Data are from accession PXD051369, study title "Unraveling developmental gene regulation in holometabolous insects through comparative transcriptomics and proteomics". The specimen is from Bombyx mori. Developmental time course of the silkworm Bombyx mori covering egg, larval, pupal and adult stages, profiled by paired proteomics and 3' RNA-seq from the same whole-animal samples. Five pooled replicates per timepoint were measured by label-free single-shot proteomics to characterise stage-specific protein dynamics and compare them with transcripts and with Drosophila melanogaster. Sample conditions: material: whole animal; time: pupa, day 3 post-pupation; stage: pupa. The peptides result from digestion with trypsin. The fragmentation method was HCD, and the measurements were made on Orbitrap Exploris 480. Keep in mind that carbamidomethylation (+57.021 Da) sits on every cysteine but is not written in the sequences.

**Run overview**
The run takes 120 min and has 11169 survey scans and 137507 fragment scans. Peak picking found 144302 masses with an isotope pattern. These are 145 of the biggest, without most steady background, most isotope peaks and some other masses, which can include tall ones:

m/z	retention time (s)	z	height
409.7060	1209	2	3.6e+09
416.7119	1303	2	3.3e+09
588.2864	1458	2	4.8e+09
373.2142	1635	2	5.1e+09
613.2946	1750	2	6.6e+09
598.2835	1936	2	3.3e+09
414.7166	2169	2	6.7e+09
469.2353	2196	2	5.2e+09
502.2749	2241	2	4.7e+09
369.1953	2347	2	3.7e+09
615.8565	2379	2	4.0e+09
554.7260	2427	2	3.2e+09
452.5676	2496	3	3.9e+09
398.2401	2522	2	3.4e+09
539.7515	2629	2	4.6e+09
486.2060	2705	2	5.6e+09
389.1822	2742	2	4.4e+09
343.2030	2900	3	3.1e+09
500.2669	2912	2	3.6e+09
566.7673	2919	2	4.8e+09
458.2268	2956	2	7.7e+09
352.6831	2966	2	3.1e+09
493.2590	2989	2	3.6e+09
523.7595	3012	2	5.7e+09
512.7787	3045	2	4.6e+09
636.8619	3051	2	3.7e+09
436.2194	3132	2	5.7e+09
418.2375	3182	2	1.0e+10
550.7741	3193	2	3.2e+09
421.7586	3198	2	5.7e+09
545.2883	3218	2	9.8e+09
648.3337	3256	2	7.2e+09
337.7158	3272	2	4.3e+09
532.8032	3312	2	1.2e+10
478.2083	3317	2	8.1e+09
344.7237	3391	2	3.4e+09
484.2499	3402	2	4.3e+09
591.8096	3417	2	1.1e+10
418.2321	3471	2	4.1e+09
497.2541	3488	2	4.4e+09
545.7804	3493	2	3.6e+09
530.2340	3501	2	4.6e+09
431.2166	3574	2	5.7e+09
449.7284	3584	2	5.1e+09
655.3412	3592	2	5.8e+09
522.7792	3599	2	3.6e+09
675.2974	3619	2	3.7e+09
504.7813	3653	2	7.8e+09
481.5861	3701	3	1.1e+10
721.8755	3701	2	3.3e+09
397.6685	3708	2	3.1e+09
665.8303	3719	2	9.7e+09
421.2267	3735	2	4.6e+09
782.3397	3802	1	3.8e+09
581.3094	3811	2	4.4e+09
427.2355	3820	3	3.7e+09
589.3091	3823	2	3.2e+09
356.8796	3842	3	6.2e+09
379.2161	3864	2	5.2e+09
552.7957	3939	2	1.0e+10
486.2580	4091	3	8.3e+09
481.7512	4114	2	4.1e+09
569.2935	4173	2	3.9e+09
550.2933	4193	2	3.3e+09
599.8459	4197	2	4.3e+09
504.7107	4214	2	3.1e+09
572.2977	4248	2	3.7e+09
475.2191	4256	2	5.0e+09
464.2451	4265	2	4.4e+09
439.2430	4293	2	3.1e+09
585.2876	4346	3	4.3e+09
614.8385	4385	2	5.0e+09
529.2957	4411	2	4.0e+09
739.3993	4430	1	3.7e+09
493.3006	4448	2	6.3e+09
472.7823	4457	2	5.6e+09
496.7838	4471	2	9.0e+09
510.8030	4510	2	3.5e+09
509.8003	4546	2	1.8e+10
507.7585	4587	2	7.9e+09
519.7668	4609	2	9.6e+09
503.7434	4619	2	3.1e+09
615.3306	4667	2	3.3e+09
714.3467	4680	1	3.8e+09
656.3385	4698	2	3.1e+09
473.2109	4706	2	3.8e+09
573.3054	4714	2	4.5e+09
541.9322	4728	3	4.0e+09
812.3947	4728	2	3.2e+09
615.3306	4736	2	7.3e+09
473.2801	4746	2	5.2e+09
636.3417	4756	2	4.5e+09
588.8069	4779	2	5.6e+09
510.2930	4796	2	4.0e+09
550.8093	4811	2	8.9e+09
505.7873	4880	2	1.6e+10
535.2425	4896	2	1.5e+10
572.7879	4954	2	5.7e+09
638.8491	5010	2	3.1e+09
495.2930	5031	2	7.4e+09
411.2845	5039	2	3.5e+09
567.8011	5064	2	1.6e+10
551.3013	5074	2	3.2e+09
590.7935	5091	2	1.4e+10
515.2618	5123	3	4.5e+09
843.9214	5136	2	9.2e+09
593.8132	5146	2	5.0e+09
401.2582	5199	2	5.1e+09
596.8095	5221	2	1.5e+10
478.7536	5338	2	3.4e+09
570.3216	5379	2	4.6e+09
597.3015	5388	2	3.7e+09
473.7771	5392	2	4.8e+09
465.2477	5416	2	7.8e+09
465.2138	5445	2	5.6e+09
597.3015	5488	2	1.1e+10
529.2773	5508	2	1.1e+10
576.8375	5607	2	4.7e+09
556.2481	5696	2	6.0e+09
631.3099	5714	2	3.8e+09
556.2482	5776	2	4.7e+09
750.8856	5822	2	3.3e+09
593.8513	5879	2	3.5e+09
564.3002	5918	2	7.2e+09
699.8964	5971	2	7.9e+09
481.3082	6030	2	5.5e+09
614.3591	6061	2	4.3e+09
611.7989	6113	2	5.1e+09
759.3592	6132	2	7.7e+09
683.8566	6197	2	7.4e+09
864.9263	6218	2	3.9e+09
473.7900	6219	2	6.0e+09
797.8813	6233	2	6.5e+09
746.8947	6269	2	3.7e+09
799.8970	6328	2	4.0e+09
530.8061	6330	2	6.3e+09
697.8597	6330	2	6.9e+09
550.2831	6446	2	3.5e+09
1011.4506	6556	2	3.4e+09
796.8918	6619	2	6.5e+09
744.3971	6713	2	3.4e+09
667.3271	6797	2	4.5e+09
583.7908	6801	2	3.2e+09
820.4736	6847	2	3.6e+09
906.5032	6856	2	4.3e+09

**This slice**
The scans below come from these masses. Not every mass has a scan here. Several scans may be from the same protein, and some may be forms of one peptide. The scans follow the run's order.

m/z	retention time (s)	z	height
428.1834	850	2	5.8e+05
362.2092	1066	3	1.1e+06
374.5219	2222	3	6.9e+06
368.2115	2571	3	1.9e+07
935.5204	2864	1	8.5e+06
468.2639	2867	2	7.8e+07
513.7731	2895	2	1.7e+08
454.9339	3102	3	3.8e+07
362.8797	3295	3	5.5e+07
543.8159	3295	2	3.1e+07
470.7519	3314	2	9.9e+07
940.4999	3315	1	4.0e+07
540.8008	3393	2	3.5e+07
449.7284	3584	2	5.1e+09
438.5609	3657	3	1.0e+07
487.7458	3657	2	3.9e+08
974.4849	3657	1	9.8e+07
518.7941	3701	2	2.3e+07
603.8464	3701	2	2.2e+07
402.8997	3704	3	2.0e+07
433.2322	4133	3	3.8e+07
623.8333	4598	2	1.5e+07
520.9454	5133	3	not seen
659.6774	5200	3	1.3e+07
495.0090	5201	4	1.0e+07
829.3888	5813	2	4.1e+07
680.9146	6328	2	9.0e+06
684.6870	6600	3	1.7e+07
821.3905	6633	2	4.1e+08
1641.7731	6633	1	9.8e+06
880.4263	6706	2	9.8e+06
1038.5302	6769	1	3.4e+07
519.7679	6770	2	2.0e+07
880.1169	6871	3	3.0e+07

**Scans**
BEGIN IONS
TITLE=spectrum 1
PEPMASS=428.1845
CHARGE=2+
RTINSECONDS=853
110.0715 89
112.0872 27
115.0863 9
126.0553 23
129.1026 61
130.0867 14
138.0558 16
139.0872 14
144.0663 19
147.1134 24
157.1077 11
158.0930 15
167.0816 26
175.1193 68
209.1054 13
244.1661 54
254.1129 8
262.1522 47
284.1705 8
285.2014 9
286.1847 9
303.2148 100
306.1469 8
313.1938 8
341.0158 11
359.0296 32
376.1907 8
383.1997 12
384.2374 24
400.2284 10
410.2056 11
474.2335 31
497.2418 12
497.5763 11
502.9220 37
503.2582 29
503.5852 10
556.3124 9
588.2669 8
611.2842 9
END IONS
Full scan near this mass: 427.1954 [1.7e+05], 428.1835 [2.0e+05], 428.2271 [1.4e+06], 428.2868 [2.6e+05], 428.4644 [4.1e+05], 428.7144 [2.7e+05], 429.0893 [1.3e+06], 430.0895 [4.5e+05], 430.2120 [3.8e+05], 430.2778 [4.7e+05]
Suggested sequence: unidentified

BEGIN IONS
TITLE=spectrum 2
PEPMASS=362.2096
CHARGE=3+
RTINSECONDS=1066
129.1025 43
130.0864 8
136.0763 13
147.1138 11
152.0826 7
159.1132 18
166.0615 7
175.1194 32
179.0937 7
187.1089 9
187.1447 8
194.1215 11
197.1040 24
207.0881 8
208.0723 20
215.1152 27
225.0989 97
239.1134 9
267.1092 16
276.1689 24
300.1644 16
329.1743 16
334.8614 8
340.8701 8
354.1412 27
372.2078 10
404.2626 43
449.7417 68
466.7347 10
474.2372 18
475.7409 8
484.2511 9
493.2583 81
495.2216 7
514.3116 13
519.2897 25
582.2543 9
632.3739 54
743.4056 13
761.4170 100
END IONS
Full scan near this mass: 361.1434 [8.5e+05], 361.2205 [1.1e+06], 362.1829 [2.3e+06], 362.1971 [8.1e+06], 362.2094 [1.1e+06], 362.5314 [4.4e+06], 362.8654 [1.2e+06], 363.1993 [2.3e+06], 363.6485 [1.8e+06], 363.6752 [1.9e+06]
Suggested sequence: KEEAINRPK
Match confidence: 0.65
Competing matches: KKTQPPETR - 0.10; something unlisted - 0.25
Peak identities (best match):
ion	m/z
y1-H2O	129.1025
y1-NH3	130.0864
y1	147.1138
y4	514.3116
Probable co-eluting peptide: VSHELDKTR (3+), giving y1 175.1194, b2 187.1089, y2 276.1689, y3 404.2626, y4 519.2897, y5 632.3739, y6 761.4170

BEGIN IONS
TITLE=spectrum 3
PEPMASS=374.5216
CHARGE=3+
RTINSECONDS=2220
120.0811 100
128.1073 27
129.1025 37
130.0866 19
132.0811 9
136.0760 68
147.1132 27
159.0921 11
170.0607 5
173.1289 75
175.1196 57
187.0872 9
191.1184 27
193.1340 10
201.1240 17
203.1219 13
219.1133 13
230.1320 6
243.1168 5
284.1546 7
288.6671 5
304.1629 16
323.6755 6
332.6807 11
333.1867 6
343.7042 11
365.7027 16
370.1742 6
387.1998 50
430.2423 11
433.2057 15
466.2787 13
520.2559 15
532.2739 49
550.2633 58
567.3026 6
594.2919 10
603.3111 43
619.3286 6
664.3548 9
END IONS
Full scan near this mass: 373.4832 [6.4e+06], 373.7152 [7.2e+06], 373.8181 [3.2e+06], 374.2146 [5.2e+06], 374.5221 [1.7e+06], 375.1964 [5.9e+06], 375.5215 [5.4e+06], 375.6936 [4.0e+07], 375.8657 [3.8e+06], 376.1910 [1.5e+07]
Suggested sequence: AWEAPHTGPR
Match confidence: 0.90
Peak identities:
ion	m/z
imm. W	159.0921
y1	175.1196
a2	230.1320
y5^2	284.1546
y6-H2O^2	323.6755
y6^2	332.6807
y4	430.2423
y5	567.3026
y6	664.3548

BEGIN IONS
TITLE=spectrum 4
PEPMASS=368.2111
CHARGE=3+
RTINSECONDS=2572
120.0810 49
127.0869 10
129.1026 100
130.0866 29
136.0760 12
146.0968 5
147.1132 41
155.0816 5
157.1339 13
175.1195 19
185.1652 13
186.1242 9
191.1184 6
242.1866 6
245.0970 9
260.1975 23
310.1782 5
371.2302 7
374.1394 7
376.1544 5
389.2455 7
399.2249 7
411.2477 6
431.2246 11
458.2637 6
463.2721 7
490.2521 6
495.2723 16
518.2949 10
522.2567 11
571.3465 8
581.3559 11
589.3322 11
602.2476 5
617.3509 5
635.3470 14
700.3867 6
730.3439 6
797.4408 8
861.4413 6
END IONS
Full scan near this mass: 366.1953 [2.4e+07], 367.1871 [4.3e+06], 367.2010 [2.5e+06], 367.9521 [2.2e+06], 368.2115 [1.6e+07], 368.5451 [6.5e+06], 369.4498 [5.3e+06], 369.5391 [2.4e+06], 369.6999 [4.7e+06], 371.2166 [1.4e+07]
Suggested sequence: LKPM[Oxidation]EVELK
Match confidence: 0.99
Peak identities:
ion	m/z
y1-H2O	129.1026
y1-NH3	130.0866
y1	147.1132
b2	242.1866
y2	260.1975
y3-H2O	371.2302
int. PM[Oxidation]E	374.1394
int. M[Oxidation]EV	376.1544
y7-CH4SO^2	399.2249
y7^2	431.2246
y8-CH4SO^2	463.2721
y8^2	495.2723
int. PM[Oxidation]EVE	602.2476
y5	617.3509
y6-CH4SO	700.3867
y7-CH4SO	797.4408
y7	861.4413

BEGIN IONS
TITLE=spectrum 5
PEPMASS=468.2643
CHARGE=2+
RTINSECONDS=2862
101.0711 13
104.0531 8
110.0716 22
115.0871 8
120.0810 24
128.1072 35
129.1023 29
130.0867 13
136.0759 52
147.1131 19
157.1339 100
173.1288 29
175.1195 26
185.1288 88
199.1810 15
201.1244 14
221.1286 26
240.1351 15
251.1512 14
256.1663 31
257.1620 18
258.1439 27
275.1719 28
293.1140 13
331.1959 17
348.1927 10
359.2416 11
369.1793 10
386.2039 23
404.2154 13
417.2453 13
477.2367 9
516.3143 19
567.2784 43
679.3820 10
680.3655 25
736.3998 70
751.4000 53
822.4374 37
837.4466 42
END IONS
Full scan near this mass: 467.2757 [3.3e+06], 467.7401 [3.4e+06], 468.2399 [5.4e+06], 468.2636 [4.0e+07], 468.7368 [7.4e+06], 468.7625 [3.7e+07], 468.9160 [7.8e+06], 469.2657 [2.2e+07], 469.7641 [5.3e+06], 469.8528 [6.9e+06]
Suggested sequence: LAALYEQK
Match confidence: 0.99
Peak identities:
ion	m/z
imm. Q	101.0711
y1-H2O	129.1023
y1-NH3	130.0867
imm. Y	136.0759
y1	147.1131
a2	157.1339
b2	185.1288
b3	256.1663
y2-H2O	257.1620
y2-NH3	258.1439
y2	275.1719
int. YE	293.1140
int. ALY	348.1927
y3-H2O	386.2039
y3	404.2154
int. ALYE	477.2367
y4	567.2784
y5	680.3655
y6	751.4000
y7	822.4374
Probable co-eluting peptide: VTGYVIER (2+), giving y1 175.1195, b2 201.1244, y3 417.2453, y4 516.3143, y5 679.3820, y6 736.3998, y7 837.4466

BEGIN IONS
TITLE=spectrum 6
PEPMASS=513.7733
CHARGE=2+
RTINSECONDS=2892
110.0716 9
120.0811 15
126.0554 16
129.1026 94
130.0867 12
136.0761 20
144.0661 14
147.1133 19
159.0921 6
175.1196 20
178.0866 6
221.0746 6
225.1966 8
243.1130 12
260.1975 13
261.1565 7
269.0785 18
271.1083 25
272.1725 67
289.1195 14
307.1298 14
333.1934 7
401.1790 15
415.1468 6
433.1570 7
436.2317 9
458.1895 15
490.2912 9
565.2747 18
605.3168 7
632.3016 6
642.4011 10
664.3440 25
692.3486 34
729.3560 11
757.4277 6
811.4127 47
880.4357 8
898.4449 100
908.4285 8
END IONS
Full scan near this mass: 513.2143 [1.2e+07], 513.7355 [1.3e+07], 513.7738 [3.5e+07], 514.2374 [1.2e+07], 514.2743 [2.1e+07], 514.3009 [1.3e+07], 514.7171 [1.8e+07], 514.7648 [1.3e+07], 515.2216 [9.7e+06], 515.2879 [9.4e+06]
Suggested sequence: KSFVENFR
Match confidence: 0.99
Peak identities:
ion	m/z
imm. F	120.0811
y1	175.1196
y3	436.2317
y4	565.2747
y5	664.3440
y6	811.4127
y7-H2O	880.4357
y7	898.4449

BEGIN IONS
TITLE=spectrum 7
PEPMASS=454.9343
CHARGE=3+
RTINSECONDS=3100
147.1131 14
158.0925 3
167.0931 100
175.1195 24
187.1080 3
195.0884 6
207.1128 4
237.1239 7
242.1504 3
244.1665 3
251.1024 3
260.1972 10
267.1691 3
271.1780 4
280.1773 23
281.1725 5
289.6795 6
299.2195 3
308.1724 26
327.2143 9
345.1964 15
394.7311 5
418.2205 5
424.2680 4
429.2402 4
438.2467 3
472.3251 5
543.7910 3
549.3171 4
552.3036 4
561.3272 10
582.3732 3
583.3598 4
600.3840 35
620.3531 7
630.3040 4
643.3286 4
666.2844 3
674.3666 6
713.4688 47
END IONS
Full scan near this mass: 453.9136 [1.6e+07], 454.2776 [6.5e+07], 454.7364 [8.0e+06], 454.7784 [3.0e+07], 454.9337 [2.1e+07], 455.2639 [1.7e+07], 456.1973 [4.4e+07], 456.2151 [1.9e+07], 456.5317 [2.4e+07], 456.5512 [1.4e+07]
Suggested sequence: RGIPHQVSLDIK
Match confidence: 0.99
Peak identities:
ion	m/z
y1	147.1131
y2	260.1972
a3	299.2195
b3	327.2143
b6^2	345.1964
b7^2	394.7311
b4	424.2680
b8-H2O^2	429.2402
b8^2	438.2467
b10-NH3^2	543.7910
b10^2	552.3036
b5	561.3272

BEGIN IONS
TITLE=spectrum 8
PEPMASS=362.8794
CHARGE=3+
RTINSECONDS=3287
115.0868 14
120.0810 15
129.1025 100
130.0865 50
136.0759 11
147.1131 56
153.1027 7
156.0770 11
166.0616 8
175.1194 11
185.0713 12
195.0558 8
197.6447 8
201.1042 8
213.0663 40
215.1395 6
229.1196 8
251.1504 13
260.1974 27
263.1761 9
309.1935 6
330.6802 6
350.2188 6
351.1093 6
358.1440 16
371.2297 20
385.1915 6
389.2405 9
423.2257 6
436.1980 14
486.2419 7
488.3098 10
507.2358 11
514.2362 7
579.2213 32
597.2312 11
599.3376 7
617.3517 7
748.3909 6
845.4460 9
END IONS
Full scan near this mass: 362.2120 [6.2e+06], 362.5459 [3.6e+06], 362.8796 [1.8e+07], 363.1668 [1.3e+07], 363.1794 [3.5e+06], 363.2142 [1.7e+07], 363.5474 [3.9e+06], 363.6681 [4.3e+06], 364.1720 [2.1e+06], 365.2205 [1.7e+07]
Against scan 4, this peptide measures about 16.00 Da lighter. The peaks in common include scan 4's y1, y2 and y5. Moved by the same mass, divided by the ion's charge: scan 4's y7 to 845.4460, y7^2 to 423.2257.
Suggested sequence: LKPMEVELK
Match confidence: 0.99
Peak identities:
ion	m/z
y1-H2O	129.1025
y1-NH3	130.0865
y1	147.1131
y2	260.1974
int. PME	358.1440
y3-H2O	371.2297
y3	389.2405
y7^2	423.2257
int. KPME	486.2419
y4	488.3098
y5-H2O	599.3376
y5	617.3517
y6	748.3909
y7	845.4460

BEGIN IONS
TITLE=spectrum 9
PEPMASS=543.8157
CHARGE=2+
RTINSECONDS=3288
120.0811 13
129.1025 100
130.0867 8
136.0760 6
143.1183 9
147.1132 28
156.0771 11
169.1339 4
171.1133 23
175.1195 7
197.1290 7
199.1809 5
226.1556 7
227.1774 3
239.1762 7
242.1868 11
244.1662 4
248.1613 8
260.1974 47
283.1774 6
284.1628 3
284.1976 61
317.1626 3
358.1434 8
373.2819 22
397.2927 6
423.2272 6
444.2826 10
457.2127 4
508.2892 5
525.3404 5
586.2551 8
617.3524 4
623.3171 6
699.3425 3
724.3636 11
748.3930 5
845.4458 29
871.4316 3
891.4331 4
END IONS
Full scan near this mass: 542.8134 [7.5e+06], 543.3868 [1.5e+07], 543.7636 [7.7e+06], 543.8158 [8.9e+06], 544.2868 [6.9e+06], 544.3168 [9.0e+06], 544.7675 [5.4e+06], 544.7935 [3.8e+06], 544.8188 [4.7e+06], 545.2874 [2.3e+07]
The same neutral mass as scan 8, at another charge and at about the same time. Shared peaks include that scan's y1, y2, y5, y6, y7 and y7^2.
Suggested sequence: LKPMEVELK
Match confidence: 0.99
Peak identities:
ion	m/z
y1-H2O	129.1025
y1-NH3	130.0867
y1	147.1132
b2	242.1868
y2	260.1974
int. PME	358.1434
y7^2	423.2272
int. PMEV	457.2127
int. PMEVE	586.2551
y5	617.3524
int. PMEVEL	699.3425
y6	748.3930
y7	845.4458

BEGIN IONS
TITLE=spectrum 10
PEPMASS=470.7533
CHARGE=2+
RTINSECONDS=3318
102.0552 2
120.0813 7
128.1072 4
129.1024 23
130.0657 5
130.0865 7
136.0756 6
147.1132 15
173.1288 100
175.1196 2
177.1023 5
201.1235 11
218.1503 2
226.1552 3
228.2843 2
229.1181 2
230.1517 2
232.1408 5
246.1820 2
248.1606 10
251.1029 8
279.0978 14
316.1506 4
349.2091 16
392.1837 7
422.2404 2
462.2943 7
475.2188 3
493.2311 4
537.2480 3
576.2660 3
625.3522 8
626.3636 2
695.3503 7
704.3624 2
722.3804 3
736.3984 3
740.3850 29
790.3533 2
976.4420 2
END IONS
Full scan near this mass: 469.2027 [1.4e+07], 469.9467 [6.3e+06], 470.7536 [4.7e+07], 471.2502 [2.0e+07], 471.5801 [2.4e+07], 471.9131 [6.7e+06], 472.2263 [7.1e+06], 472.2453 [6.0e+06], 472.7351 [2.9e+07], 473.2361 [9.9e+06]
Suggested sequence: SLDYLTTK
Match confidence: 0.99
Peak identities:
ion	m/z
y1-H2O	129.1024
y1-NH3	130.0865
imm. Y	136.0756
y1	147.1132
a2	173.1288
b2	201.1235
int. LD	229.1181
y2-H2O	230.1517
y2	248.1606
int. DY-CO	251.1029
int. DY	279.0978
b3	316.1506
y3	349.2091
int. LDY	392.1837
y4	462.2943
int. DYLT	493.2311
y5	625.3522
y6-H2O	722.3804
y6	740.3850

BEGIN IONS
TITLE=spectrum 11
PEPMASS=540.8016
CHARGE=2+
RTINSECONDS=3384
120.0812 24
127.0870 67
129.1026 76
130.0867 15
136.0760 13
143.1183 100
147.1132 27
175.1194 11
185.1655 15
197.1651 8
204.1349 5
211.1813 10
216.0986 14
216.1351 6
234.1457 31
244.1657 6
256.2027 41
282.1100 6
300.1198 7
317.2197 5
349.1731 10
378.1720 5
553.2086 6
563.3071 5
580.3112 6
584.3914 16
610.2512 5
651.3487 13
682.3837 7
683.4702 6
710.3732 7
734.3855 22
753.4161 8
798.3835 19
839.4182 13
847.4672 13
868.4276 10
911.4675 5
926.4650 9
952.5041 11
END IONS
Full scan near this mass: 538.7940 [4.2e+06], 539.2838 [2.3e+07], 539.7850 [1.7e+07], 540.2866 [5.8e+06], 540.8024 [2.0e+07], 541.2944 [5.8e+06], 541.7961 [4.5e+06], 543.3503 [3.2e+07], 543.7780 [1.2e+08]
Suggested sequence: VDYIIKDSK
Match confidence: 0.85
Competing matches: something unlisted - 0.15
Peak identities:
ion	m/z
y1-H2O	129.1026
y1-NH3	130.0867
imm. Y	136.0760
y1	147.1132
y2-H2O	216.1351
y2	234.1457
y3	349.1731
b7	847.4672

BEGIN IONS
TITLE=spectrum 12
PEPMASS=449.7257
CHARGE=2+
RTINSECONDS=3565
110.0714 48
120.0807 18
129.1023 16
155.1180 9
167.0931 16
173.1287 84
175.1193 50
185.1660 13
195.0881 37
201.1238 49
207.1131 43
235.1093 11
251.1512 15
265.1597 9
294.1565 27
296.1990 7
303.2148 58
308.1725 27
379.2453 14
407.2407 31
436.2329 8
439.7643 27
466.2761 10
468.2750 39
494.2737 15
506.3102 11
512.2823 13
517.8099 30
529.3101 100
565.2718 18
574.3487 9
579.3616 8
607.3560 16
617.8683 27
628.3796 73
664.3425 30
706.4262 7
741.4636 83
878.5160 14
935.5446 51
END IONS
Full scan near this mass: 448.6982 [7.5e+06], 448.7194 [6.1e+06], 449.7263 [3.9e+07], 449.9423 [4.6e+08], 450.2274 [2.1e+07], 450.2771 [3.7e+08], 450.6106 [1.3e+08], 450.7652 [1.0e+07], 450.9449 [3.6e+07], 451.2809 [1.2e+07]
Against scan 6, the neutral mass is about 128.10 Da lighter. Recurring here: that scan's y1, y3, y4 and y5.
Suggested sequence: SFVENFR
Match confidence: 0.70
Competing matches: something unlisted - 0.30
Peak identities:
ion	m/z
imm. F	120.0807
y1	175.1193
a2	207.1131
b2	235.1093
y3	436.2329
y4	565.2718
y5	664.3425
Probable co-eluting peptide: LSIVGHLVPEKR (3+), giving b2 201.1238, y2 303.2148, y4 529.3101, b6 607.3560, y5 628.3796, y6 741.4636, y8 935.5446

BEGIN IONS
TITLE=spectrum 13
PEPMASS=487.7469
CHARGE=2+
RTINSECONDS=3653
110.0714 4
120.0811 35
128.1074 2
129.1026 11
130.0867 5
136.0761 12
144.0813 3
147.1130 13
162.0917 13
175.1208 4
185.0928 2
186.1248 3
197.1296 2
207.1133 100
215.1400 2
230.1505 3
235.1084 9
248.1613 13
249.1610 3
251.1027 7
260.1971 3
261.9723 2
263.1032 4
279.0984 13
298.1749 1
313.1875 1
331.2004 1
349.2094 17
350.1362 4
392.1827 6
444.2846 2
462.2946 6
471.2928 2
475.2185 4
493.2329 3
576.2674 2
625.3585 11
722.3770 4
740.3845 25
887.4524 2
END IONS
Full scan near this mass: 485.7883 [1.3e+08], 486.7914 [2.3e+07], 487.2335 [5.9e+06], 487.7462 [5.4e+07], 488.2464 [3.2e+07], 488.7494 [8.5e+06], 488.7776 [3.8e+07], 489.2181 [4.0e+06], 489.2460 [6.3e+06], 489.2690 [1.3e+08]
Suggested sequence: SFDYLTTK
Match confidence: 0.99
Peak identities:
ion	m/z
imm. F	120.0811
y1-H2O	129.1026
y1-NH3	130.0867
imm. Y	136.0761
y1	147.1130
int. LT-H2O	197.1296
a2	207.1133
int. LT	215.1400
y2-H2O	230.1505
b2	235.1084
y2	248.1613
int. DY-CO	251.1027
int. FD	263.1032
int. DY	279.0984
y3-H2O	331.2004
y3	349.2094
b3	350.1362
int. DYL	392.1827
y4-H2O	444.2846
y4	462.2946
int. DYLT	493.2329
y5	625.3585
y6-H2O	722.3770
y6	740.3845
y7	887.4524

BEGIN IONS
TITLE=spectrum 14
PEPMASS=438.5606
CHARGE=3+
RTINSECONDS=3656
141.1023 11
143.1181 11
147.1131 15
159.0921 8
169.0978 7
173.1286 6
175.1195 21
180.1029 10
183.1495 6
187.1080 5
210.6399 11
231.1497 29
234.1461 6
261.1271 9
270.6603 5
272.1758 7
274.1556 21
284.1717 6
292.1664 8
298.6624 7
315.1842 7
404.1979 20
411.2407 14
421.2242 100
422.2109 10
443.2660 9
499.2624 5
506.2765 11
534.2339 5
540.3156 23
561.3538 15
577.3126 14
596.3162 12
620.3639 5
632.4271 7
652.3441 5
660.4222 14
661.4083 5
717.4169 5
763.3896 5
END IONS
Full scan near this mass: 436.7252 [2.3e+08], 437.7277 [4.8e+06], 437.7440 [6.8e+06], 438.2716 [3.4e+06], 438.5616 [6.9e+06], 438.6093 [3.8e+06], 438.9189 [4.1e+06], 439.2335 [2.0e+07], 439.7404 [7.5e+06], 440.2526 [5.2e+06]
Suggested sequence: IM[Oxidation]WSLAPNTHK
Match confidence: 0.80
Competing matches: something unlisted - 0.20
Peak identities:
ion	m/z
y1	147.1131
imm. W	159.0921
b2	261.1271
y2	284.1717
y5^2	298.6624
y4	499.2624
b4	534.2339
y5	596.3162

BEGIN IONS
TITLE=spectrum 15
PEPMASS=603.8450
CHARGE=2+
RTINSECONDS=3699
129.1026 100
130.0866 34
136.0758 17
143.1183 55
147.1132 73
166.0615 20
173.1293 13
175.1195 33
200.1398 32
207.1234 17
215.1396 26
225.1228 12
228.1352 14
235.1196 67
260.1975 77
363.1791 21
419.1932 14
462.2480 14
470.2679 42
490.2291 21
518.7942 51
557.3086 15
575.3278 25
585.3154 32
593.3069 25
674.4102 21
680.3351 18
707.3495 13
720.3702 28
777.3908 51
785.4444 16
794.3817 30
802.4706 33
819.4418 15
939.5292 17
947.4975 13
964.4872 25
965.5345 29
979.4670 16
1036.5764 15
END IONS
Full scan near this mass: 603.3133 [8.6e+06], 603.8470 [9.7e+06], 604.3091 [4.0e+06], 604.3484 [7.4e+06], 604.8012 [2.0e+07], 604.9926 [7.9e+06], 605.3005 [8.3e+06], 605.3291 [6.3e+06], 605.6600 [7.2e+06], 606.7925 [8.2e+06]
Suggested sequence: GIPHQVSLDIK
Match confidence: 0.99
Peak identities:
ion	m/z
y1-H2O	129.1026
y1-NH3	130.0866
a2	143.1183
y1	147.1132
y2	260.1975
int. PHQ	363.1791
int. PHQV	462.2480
y8^2	470.2679
y9^2	518.7942
y6	674.4102
y7-NH3	785.4444
y7	802.4706
y8	939.5292
b9	947.4975
y9	1036.5764
Probable co-eluting peptide: ELGLSNPTGYR (2+), giving y1 175.1195, y5 593.3069, y6 707.3495, y7 794.3817, y9 964.4872

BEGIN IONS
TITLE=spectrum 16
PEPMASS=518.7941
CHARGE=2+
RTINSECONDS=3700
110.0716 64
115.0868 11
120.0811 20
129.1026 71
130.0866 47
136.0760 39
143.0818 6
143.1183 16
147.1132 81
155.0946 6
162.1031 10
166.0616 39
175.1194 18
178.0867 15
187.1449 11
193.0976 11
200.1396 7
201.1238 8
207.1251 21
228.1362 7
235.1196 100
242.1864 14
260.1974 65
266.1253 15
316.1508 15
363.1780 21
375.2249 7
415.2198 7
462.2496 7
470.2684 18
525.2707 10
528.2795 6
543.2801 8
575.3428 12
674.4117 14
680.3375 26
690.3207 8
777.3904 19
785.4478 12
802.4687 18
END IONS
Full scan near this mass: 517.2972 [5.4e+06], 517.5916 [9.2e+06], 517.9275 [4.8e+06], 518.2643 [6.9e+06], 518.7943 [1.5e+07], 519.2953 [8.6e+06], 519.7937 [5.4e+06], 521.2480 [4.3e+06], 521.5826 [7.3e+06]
Relative to scan 15, the neutral mass is about 170.10 Da lighter. The two peak together, so the shorter may have broken off the longer in the ion source. Shared peaks include that scan's y1, y2, y6, y7 and y8^2. Shifted by that mass: scan 15's b9 to 777.3904 (b7 here).
Suggested sequence: PHQVSLDIK
Match confidence: 0.99
Peak identities:
ion	m/z
imm. H	110.0716
y1-H2O	129.1026
y1-NH3	130.0866
y1	147.1132
int. QV-CO	200.1396
int. SL	201.1238
a2	207.1251
int. QV	228.1362
b2	235.1196
y2-H2O	242.1864
y2	260.1974
int. HQ	266.1253
int. SLD	316.1508
b3	363.1780
y3	375.2249
int. VSLD	415.2198
b4	462.2496
y8^2	470.2684
y5	575.3428
y6	674.4117
b7	777.3904
y7-NH3	785.4478
y7	802.4687

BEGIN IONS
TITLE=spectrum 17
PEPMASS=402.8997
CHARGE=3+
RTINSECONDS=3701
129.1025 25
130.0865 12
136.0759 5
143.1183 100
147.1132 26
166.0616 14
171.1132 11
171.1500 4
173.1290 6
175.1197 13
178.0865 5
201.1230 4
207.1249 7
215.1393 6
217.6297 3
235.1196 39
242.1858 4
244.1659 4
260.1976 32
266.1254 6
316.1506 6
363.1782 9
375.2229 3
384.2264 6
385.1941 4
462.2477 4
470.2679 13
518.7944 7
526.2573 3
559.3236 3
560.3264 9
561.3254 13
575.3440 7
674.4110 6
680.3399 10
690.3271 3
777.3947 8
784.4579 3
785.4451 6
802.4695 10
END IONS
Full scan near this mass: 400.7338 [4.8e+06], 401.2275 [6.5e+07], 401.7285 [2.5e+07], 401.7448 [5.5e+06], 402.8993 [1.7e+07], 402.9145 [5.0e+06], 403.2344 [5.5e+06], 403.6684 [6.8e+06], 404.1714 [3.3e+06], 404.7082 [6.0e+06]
Same neutral mass as scan 15, in a different charge state and at about the same time. Recurring here: scan 15's y1, y2, y6, y7, y8^2 and y9^2.
Suggested sequence: GIPHQVSLDIK
Match confidence: 0.99
Peak identities:
ion	m/z
y1-H2O	129.1025
y1-NH3	130.0865
a2	143.1183
y1	147.1132
b2	171.1132
int. SL-CO	173.1290
int. SL	201.1230
int. PH-CO	207.1249
int. PH	235.1196
y2-H2O	242.1858
y2	260.1976
int. HQ	266.1254
int. SLD	316.1506
int. PHQ	363.1782
y3	375.2229
int. PHQV	462.2477
y8^2	470.2679
y9^2	518.7944
y5	575.3440
y6	674.4110
y7-H2O	784.4579
y7-NH3	785.4451
y7	802.4695

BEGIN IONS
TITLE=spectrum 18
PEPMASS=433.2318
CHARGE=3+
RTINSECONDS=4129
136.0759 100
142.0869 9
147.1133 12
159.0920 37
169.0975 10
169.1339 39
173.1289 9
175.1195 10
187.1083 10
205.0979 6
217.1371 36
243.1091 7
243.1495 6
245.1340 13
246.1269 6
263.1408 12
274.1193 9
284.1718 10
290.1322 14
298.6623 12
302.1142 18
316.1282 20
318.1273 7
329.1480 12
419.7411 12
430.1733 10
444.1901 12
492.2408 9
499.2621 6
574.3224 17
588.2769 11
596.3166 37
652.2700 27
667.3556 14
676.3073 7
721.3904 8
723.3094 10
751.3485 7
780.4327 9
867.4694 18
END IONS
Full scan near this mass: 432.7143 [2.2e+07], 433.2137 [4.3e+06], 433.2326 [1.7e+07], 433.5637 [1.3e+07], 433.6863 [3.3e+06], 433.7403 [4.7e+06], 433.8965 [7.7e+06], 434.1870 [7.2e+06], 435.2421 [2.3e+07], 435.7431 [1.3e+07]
Suggested sequence: IMWSLAPNTHK
Match confidence: 0.99
Peak identities:
ion	m/z
y1	147.1133
imm. W	159.0920
a2	217.1371
b2	245.1340
y2	284.1718
y5^2	298.6623
y4	499.2621
y5	596.3166
y6	667.3556
y7	780.4327
y8	867.4694

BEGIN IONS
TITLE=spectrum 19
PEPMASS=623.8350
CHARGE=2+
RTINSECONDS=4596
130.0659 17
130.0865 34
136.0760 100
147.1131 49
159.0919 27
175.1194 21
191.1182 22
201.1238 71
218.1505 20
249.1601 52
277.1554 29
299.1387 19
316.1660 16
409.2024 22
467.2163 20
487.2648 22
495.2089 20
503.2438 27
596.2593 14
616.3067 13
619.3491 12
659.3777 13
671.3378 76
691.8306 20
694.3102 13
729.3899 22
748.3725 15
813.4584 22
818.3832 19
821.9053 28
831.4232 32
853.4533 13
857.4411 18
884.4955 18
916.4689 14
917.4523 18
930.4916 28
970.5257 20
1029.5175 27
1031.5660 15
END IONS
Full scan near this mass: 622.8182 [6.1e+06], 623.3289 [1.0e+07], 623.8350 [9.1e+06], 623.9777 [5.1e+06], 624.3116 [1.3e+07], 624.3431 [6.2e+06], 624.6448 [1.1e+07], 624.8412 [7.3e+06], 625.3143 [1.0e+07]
Suggested sequence: YLLSVPAGPSDK
Match confidence: 0.90
Peak identities:
ion	m/z
y1-NH3	130.0865
imm. Y	136.0760
y1	147.1131
a2	249.1601
b2	277.1554
y5	503.2438
y7	671.3378
y9	857.4411
y10	970.5257

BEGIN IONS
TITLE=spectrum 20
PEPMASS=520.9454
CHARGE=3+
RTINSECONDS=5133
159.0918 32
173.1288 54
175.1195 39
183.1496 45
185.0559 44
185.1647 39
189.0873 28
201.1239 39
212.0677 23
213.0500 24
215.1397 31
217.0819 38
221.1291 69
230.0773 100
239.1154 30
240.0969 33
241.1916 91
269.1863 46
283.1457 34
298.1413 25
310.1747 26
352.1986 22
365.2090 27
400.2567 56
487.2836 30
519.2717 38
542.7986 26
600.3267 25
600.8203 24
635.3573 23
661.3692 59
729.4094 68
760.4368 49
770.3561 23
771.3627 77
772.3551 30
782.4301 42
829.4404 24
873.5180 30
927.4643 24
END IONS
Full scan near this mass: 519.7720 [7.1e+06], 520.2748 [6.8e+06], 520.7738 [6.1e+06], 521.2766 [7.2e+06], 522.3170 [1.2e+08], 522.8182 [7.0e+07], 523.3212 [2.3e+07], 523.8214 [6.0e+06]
Suggested sequence: DNLQSELVTHLYK via the M+1 peak
Match confidence: 0.80
Competing matches: something unlisted - 0.20
Peak identities:
ion	m/z
b2-H2O	212.0677
b2-NH3	213.0500
b2	230.0773
y2	310.1747
int. THL	352.1986
y10-H2O^2	600.3267
y10-NH3^2	600.8203
y5	661.3692
y6	760.4368
y7	873.5180

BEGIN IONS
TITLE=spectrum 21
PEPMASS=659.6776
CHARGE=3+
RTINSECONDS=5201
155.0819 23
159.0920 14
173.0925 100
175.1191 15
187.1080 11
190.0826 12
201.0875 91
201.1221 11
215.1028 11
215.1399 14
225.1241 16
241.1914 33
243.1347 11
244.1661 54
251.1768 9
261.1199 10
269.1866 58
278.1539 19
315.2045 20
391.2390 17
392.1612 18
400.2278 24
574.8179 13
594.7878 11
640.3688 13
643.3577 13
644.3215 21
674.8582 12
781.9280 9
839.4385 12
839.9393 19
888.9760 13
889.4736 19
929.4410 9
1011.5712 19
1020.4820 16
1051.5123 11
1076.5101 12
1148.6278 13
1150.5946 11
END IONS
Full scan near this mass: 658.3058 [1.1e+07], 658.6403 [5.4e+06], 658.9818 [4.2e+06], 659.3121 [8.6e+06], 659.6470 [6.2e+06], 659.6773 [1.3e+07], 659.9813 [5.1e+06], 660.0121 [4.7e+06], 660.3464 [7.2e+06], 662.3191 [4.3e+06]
Suggested sequence: AEVDTLAEHGIDVHVLMK
Match confidence: 0.90
Peak identities:
ion	m/z
a2	173.0925
b2	201.0875
y2	278.1539
y3	391.2390
y10^2	574.8179
y12^2	674.8582
y14^2	781.9280
y15^2	839.4385
y15^2 isotope	839.9393
y16^2	888.9760
y16^2 isotope	889.4736
y9	1011.5712
y10	1148.6278

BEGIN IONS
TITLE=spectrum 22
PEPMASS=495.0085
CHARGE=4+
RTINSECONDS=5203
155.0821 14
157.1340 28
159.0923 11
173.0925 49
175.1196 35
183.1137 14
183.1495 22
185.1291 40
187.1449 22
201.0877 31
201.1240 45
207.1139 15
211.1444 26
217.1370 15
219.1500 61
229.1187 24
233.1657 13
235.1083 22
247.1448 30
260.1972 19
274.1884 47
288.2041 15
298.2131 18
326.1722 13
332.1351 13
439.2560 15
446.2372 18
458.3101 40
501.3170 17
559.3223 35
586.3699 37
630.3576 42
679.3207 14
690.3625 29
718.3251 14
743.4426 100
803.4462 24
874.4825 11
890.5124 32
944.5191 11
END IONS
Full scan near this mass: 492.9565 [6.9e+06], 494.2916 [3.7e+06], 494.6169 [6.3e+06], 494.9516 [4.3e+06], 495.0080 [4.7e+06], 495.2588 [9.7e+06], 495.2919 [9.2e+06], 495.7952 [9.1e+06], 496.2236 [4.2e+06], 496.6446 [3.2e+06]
Suggested sequence: AEVDTLAEHGIDVHVLMK
Match confidence: 0.60
Competing matches: something unlisted - 0.40
Peak identities:
ion	m/z
a2	173.0925
b2	201.0877
Probable co-eluting peptide: VFLENVIR (2+), giving y1 175.1196, b2 247.1448, y2 288.2041, y4 501.3170, y5 630.3576, y6 743.4426, y7 890.5124

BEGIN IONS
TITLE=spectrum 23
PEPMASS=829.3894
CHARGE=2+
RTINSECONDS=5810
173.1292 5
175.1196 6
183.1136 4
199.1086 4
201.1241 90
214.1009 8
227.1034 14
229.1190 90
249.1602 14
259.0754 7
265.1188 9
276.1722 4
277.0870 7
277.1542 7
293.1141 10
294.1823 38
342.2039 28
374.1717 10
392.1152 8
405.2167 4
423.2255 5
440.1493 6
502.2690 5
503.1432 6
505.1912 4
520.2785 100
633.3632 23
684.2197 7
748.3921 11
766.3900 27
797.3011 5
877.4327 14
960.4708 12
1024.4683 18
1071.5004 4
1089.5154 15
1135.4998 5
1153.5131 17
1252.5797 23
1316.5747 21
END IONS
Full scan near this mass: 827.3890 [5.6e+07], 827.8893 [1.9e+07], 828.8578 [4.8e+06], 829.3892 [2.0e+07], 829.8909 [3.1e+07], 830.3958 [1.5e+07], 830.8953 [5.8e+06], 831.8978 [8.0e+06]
Suggested sequence: DLIYEM[Oxidation]EDLPEFK
Match confidence: 0.99
Peak identities:
ion	m/z
int. PE-CO	199.1086
a2	201.1241
int. PE	227.1034
b2	229.1190
int. EM[Oxidation]-H2O	259.0754
int. YE-CO	265.1188
y2-H2O	276.1722
int. EM[Oxidation]	277.0870
y2-NH3	277.1542
int. YE	293.1141
y2	294.1823
b3	342.2039
int. PEF	374.1717
int. M[Oxidation]ED	392.1152
y3-H2O	405.2167
y3	423.2255
int. YEM[Oxidation]	440.1493
y4-H2O	502.2690
y4	520.2785
y5	633.3632
y6	748.3921
y7	877.4327
y8-CH4SO	960.4708
y8	1024.4683
y9-CH4SO	1089.5154
y9-H2O	1135.4998
y9	1153.5131
y10-CH4SO	1252.5797
y10	1316.5747

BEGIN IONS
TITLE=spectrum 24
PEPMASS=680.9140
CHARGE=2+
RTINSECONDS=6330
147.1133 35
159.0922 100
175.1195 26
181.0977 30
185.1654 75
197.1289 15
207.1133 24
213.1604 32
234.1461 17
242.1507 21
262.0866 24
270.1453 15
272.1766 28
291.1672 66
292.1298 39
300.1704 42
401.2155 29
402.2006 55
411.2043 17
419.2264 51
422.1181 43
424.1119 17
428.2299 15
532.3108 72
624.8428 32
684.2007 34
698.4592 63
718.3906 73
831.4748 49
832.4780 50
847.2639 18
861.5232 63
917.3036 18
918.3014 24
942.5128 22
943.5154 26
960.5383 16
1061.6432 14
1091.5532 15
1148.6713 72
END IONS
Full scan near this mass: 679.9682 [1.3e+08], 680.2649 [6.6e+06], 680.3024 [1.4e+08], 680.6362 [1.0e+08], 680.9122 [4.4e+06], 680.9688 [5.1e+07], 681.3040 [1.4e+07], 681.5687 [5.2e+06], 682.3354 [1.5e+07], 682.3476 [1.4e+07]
Suggested sequence: LVSSIYPLTLVR
Match confidence: 0.90
Peak identities:
ion	m/z
y1	175.1195
a2	185.1654
b2	213.1604
y6	698.4592
y7	861.5232
y9	1061.6432
y10	1148.6713
Probable co-eluting peptide: M[Oxidation]NCMEYAYQLWLQGSK (3+), giving y1 147.1133, y2 234.1461, b2 262.0866, y3 291.1672, y4 419.2264, b3 422.1181, y5 532.3108, y6 718.3906, y7 831.4748

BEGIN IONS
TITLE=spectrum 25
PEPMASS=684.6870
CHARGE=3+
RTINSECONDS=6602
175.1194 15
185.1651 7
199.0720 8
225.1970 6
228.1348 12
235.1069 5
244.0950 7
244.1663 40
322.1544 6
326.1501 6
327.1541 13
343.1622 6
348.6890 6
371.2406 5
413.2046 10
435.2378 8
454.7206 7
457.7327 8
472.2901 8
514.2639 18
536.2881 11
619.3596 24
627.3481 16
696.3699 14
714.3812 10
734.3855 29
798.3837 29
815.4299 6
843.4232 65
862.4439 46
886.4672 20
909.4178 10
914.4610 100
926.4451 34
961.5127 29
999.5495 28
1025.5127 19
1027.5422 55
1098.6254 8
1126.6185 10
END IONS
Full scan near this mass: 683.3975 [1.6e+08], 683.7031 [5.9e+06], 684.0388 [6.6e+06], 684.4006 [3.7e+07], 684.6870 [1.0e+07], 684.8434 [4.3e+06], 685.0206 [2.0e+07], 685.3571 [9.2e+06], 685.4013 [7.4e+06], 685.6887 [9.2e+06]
Suggested sequence: RLEDLSEAIVQDFTLM[Oxidation]R
Match confidence: 0.99
Peak identities:
ion	m/z
y1	175.1194
int. VQ	228.1348
int. QD	244.0950
y2	322.1544
int. VQD	343.1622
b6-H2O^2	348.6890
a3	371.2406
y3	435.2378
y7-H2O^2	454.7206
b8^2	457.7327
y4-CH4SO	472.2901
b4	514.2639
y4	536.2881
y5-CH4SO	619.3596
b5	627.3481
b6-H2O	696.3699
b6	714.3812
y6-CH4SO	734.3855
y6	798.3837
a7	815.4299
b7	843.4232
y7-CH4SO	862.4439
a8	886.4672
y7-NH3	909.4178
b8	914.4610
y7	926.4451
y8-CH4SO	961.5127
a9	999.5495
y8	1025.5127
b9	1027.5422
a10	1098.6254
b10	1126.6185

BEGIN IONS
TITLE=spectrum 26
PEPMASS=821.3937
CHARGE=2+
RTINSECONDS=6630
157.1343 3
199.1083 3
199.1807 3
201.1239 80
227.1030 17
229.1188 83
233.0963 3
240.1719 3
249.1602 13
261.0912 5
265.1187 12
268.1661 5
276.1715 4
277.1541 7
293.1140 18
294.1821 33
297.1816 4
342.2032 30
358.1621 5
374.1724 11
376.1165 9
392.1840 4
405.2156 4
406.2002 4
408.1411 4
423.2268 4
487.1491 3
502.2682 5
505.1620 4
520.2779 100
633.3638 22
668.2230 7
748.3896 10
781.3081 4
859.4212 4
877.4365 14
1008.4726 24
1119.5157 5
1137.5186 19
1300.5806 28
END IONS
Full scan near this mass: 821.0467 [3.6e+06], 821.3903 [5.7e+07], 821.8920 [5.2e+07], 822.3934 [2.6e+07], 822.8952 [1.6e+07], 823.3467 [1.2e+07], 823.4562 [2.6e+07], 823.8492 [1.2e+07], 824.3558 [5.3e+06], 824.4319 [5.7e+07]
Against scan 23, the neutral mass is about 15.99 Da lighter. Shared peaks include that scan's b2, b3, y2, y3, y4, y5, y6 and y7. Moved by the same mass: scan 23's y8 to 1008.4726, y9 to 1137.5186, y10 to 1300.5806.
Suggested sequence: DLIYEMEDLPEFK
Match confidence: 0.99
Peak identities:
ion	m/z
int. PE-CO	199.1083
a2	201.1239
int. PE	227.1030
b2	229.1188
int. EM-CO	233.0963
int. EM	261.0912
int. YE-CO	265.1187
y2-H2O	276.1715
y2-NH3	277.1541
int. YE	293.1140
y2	294.1821
b3	342.2032
int. EDL	358.1621
int. PEF	374.1724
int. MED	376.1165
y3-H2O	405.2156
y3-NH3	406.2002
y3	423.2268
y4-H2O	502.2682
int. EMED	505.1620
y4	520.2779
y5	633.3638
y6	748.3896
y7-H2O	859.4212
y7	877.4365
y8	1008.4726
y9-H2O	1119.5157
y9	1137.5186
y10	1300.5806

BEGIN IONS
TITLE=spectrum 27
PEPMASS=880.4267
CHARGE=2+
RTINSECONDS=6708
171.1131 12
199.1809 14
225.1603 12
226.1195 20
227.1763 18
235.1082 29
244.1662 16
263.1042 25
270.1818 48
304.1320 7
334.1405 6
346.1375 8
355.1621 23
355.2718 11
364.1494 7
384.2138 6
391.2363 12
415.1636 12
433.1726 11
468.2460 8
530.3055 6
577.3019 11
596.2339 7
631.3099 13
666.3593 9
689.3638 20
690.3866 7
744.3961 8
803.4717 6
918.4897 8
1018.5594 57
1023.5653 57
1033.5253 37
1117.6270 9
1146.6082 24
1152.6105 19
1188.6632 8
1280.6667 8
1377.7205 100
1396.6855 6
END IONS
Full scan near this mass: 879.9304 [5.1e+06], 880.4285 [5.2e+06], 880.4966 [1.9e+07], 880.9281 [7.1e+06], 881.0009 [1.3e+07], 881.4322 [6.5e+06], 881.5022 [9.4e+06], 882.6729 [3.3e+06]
Suggested sequence: DFTSYIN[Deamidated]DIIGEFPK
Match confidence: 0.99
Peak identities:
ion	m/z
a2	235.1082
y2	244.1662
b2	263.1042
int. GEF	334.1405
b3-H2O	346.1375
b3	364.1494
y3	391.2363
b4-H2O	433.1726
y5	577.3019
b5-H2O	596.2339
y6	690.3866
y7	803.4717
y8	918.4897
y9	1033.5253
y10	1146.6082

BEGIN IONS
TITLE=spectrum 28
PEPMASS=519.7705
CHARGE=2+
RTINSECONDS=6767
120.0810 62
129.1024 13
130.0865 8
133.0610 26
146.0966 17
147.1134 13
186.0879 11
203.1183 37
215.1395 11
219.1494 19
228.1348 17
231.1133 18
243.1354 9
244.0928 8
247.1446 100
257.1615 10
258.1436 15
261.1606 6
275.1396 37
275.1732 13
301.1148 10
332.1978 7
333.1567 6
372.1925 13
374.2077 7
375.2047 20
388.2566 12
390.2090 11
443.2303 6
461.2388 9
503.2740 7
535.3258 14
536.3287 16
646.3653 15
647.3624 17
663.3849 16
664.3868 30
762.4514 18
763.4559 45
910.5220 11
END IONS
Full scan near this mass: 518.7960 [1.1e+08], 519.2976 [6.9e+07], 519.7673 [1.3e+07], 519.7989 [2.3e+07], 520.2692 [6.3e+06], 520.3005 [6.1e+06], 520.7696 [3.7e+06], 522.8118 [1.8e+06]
Suggested sequence: ELFAIFGQN
Match confidence: 0.90
Peak identities:
ion	m/z
imm. F	120.0810
y1	133.0610
a2	215.1395
b2	243.1354
y2-NH3	244.0928
y3-NH3	301.1148
int. LFA	332.1978
int. FGQ	333.1567
b3-H2O	372.1925
b3	390.2090
b4-H2O	443.2303
b4	461.2388

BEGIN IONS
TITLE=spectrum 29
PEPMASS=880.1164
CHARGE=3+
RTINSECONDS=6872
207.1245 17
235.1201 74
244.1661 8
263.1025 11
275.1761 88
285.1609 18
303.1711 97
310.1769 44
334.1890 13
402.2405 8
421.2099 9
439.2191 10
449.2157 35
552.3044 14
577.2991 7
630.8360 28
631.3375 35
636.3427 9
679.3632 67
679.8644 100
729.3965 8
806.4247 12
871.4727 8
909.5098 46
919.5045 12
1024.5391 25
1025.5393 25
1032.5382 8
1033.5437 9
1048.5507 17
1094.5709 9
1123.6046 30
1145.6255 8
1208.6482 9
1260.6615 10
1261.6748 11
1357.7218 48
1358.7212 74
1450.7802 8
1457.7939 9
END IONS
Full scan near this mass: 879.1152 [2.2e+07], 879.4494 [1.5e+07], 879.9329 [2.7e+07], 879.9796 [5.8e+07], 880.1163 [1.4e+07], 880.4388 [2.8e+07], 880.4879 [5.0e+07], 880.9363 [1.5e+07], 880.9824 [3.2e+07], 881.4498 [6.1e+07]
Suggested sequence: ARHTLSGRDFTSYINDIIGEFPK via the M+1 peak
Match confidence: 0.55
Competing matches: something unlisted - 0.45
Peak identities:
ion	m/z
y2	244.1661
y7^2	402.2405
y5	577.2991
y9	1032.5382
y9 isotope	1033.5437
y10	1145.6255

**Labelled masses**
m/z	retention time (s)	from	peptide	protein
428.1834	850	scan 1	unassigned	-
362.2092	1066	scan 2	KEEAINRPK (uncertain)	Endophilin-A (A0A8R2DMY3), if the peptide is right
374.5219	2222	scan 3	AWEAPHTGPR	Endophilin-A (A0A8R2DMY3)
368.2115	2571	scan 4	LKPM[Oxidation]EVELK	Transmembrane trafficking protein (Q1HQA9)
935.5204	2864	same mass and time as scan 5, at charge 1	LAALYEQK	Uncharacterized protein (A0A8R2RBG7)
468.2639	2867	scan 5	LAALYEQK	Uncharacterized protein (A0A8R2RBG7)
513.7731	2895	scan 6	KSFVENFR	Uncharacterized protein (A0A8R2RBG7)
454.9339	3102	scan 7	RGIPHQVSLDIK	Transmembrane trafficking protein (Q1HQA9)
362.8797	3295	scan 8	LKPMEVELK	Transmembrane trafficking protein (Q1HQA9)
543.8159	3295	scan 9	LKPMEVELK	Transmembrane trafficking protein (Q1HQA9)
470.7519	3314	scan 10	SLDYLTTK	Uncharacterized protein (A0A8R2RBG7)
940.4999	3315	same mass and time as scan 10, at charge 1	SLDYLTTK	Uncharacterized protein (A0A8R2RBG7)
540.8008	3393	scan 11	VDYIIKDSK	Transmembrane trafficking protein (Q1HQA9)
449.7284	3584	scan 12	SFVENFR (uncertain)	Uncharacterized protein (A0A8R2RBG7), if the peptide is right
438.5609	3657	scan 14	IM[Oxidation]WSLAPNTHK (uncertain)	Transmembrane trafficking protein (Q1HQA9), if the peptide is right
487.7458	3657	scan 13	SFDYLTTK	Uncharacterized protein (A0A8R2RBG7)
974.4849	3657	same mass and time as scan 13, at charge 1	SFDYLTTK	Uncharacterized protein (A0A8R2RBG7)
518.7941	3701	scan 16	PHQVSLDIK	Transmembrane trafficking protein (Q1HQA9)
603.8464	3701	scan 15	GIPHQVSLDIK	Transmembrane trafficking protein (Q1HQA9)
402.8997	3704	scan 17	GIPHQVSLDIK	Transmembrane trafficking protein (Q1HQA9)
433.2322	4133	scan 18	IMWSLAPNTHK	Transmembrane trafficking protein (Q1HQA9)
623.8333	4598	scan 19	YLLSVPAGPSDK	Very long-chain fatty acid transport protein (A0A8R2M5J2)
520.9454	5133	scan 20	DNLQSELVTHLYK via the M+1 peak (uncertain)	dynamin GTPase (A0A8R2M1A6), if the peptide is right
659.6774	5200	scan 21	AEVDTLAEHGIDVHVLMK	Uncharacterized protein (A0A8R2RBG7)
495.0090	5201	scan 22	AEVDTLAEHGIDVHVLMK (uncertain)	Uncharacterized protein (A0A8R2RBG7), if the peptide is right
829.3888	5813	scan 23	DLIYEM[Oxidation]EDLPEFK	Uncharacterized protein (A0A8R2RBG7)
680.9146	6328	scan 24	LVSSIYPLTLVR	Very long-chain fatty acid transport protein (A0A8R2M5J2)
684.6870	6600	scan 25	RLEDLSEAIVQDFTLM[Oxidation]R	Transmembrane trafficking protein (Q1HQA9)
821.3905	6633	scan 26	DLIYEMEDLPEFK	Uncharacterized protein (A0A8R2RBG7)
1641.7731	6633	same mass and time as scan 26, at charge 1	DLIYEMEDLPEFK	Uncharacterized protein (A0A8R2RBG7)
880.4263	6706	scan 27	DFTSYIN[Deamidated]DIIGEFPK	Uncharacterized protein (A0A8R2RBG7)
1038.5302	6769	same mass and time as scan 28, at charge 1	ELFAIFGQN	Uncharacterized protein (A0A8R2RBG7)
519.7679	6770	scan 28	ELFAIFGQN	Uncharacterized protein (A0A8R2RBG7)
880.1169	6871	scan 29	ARHTLSGRDFTSYINDIIGEFPK via the M+1 peak (uncertain)	Uncharacterized protein (A0A8R2RBG7), if the peptide is right

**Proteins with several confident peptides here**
- Scans 4, 7, 8, 9, 11, 15, 16, 17, 18 and 25: 7 peptides of Transmembrane trafficking protein (Q1HQA9). These scans cover residues 20-30, 56-64, 102-113 and 130-155 of its 205 residues. Scan 14 may belong here too.
- Scans 5, 6, 10, 13, 21, 23, 26, 27 and 28: 8 peptides of Uncharacterized protein (A0A8R2RBG7). These scans cover residues 22-29, 59-66, 70-82, 124-138, 141-148, 182-208 and 272-279 of its 421 residues. Scans 12, 22 and 29 may belong here too.
- Scans 19 and 24: 2 peptides of Very long-chain fatty acid transport protein (A0A8R2M5J2). These scans cover residues 357-368 and 426-437 of its 660 residues.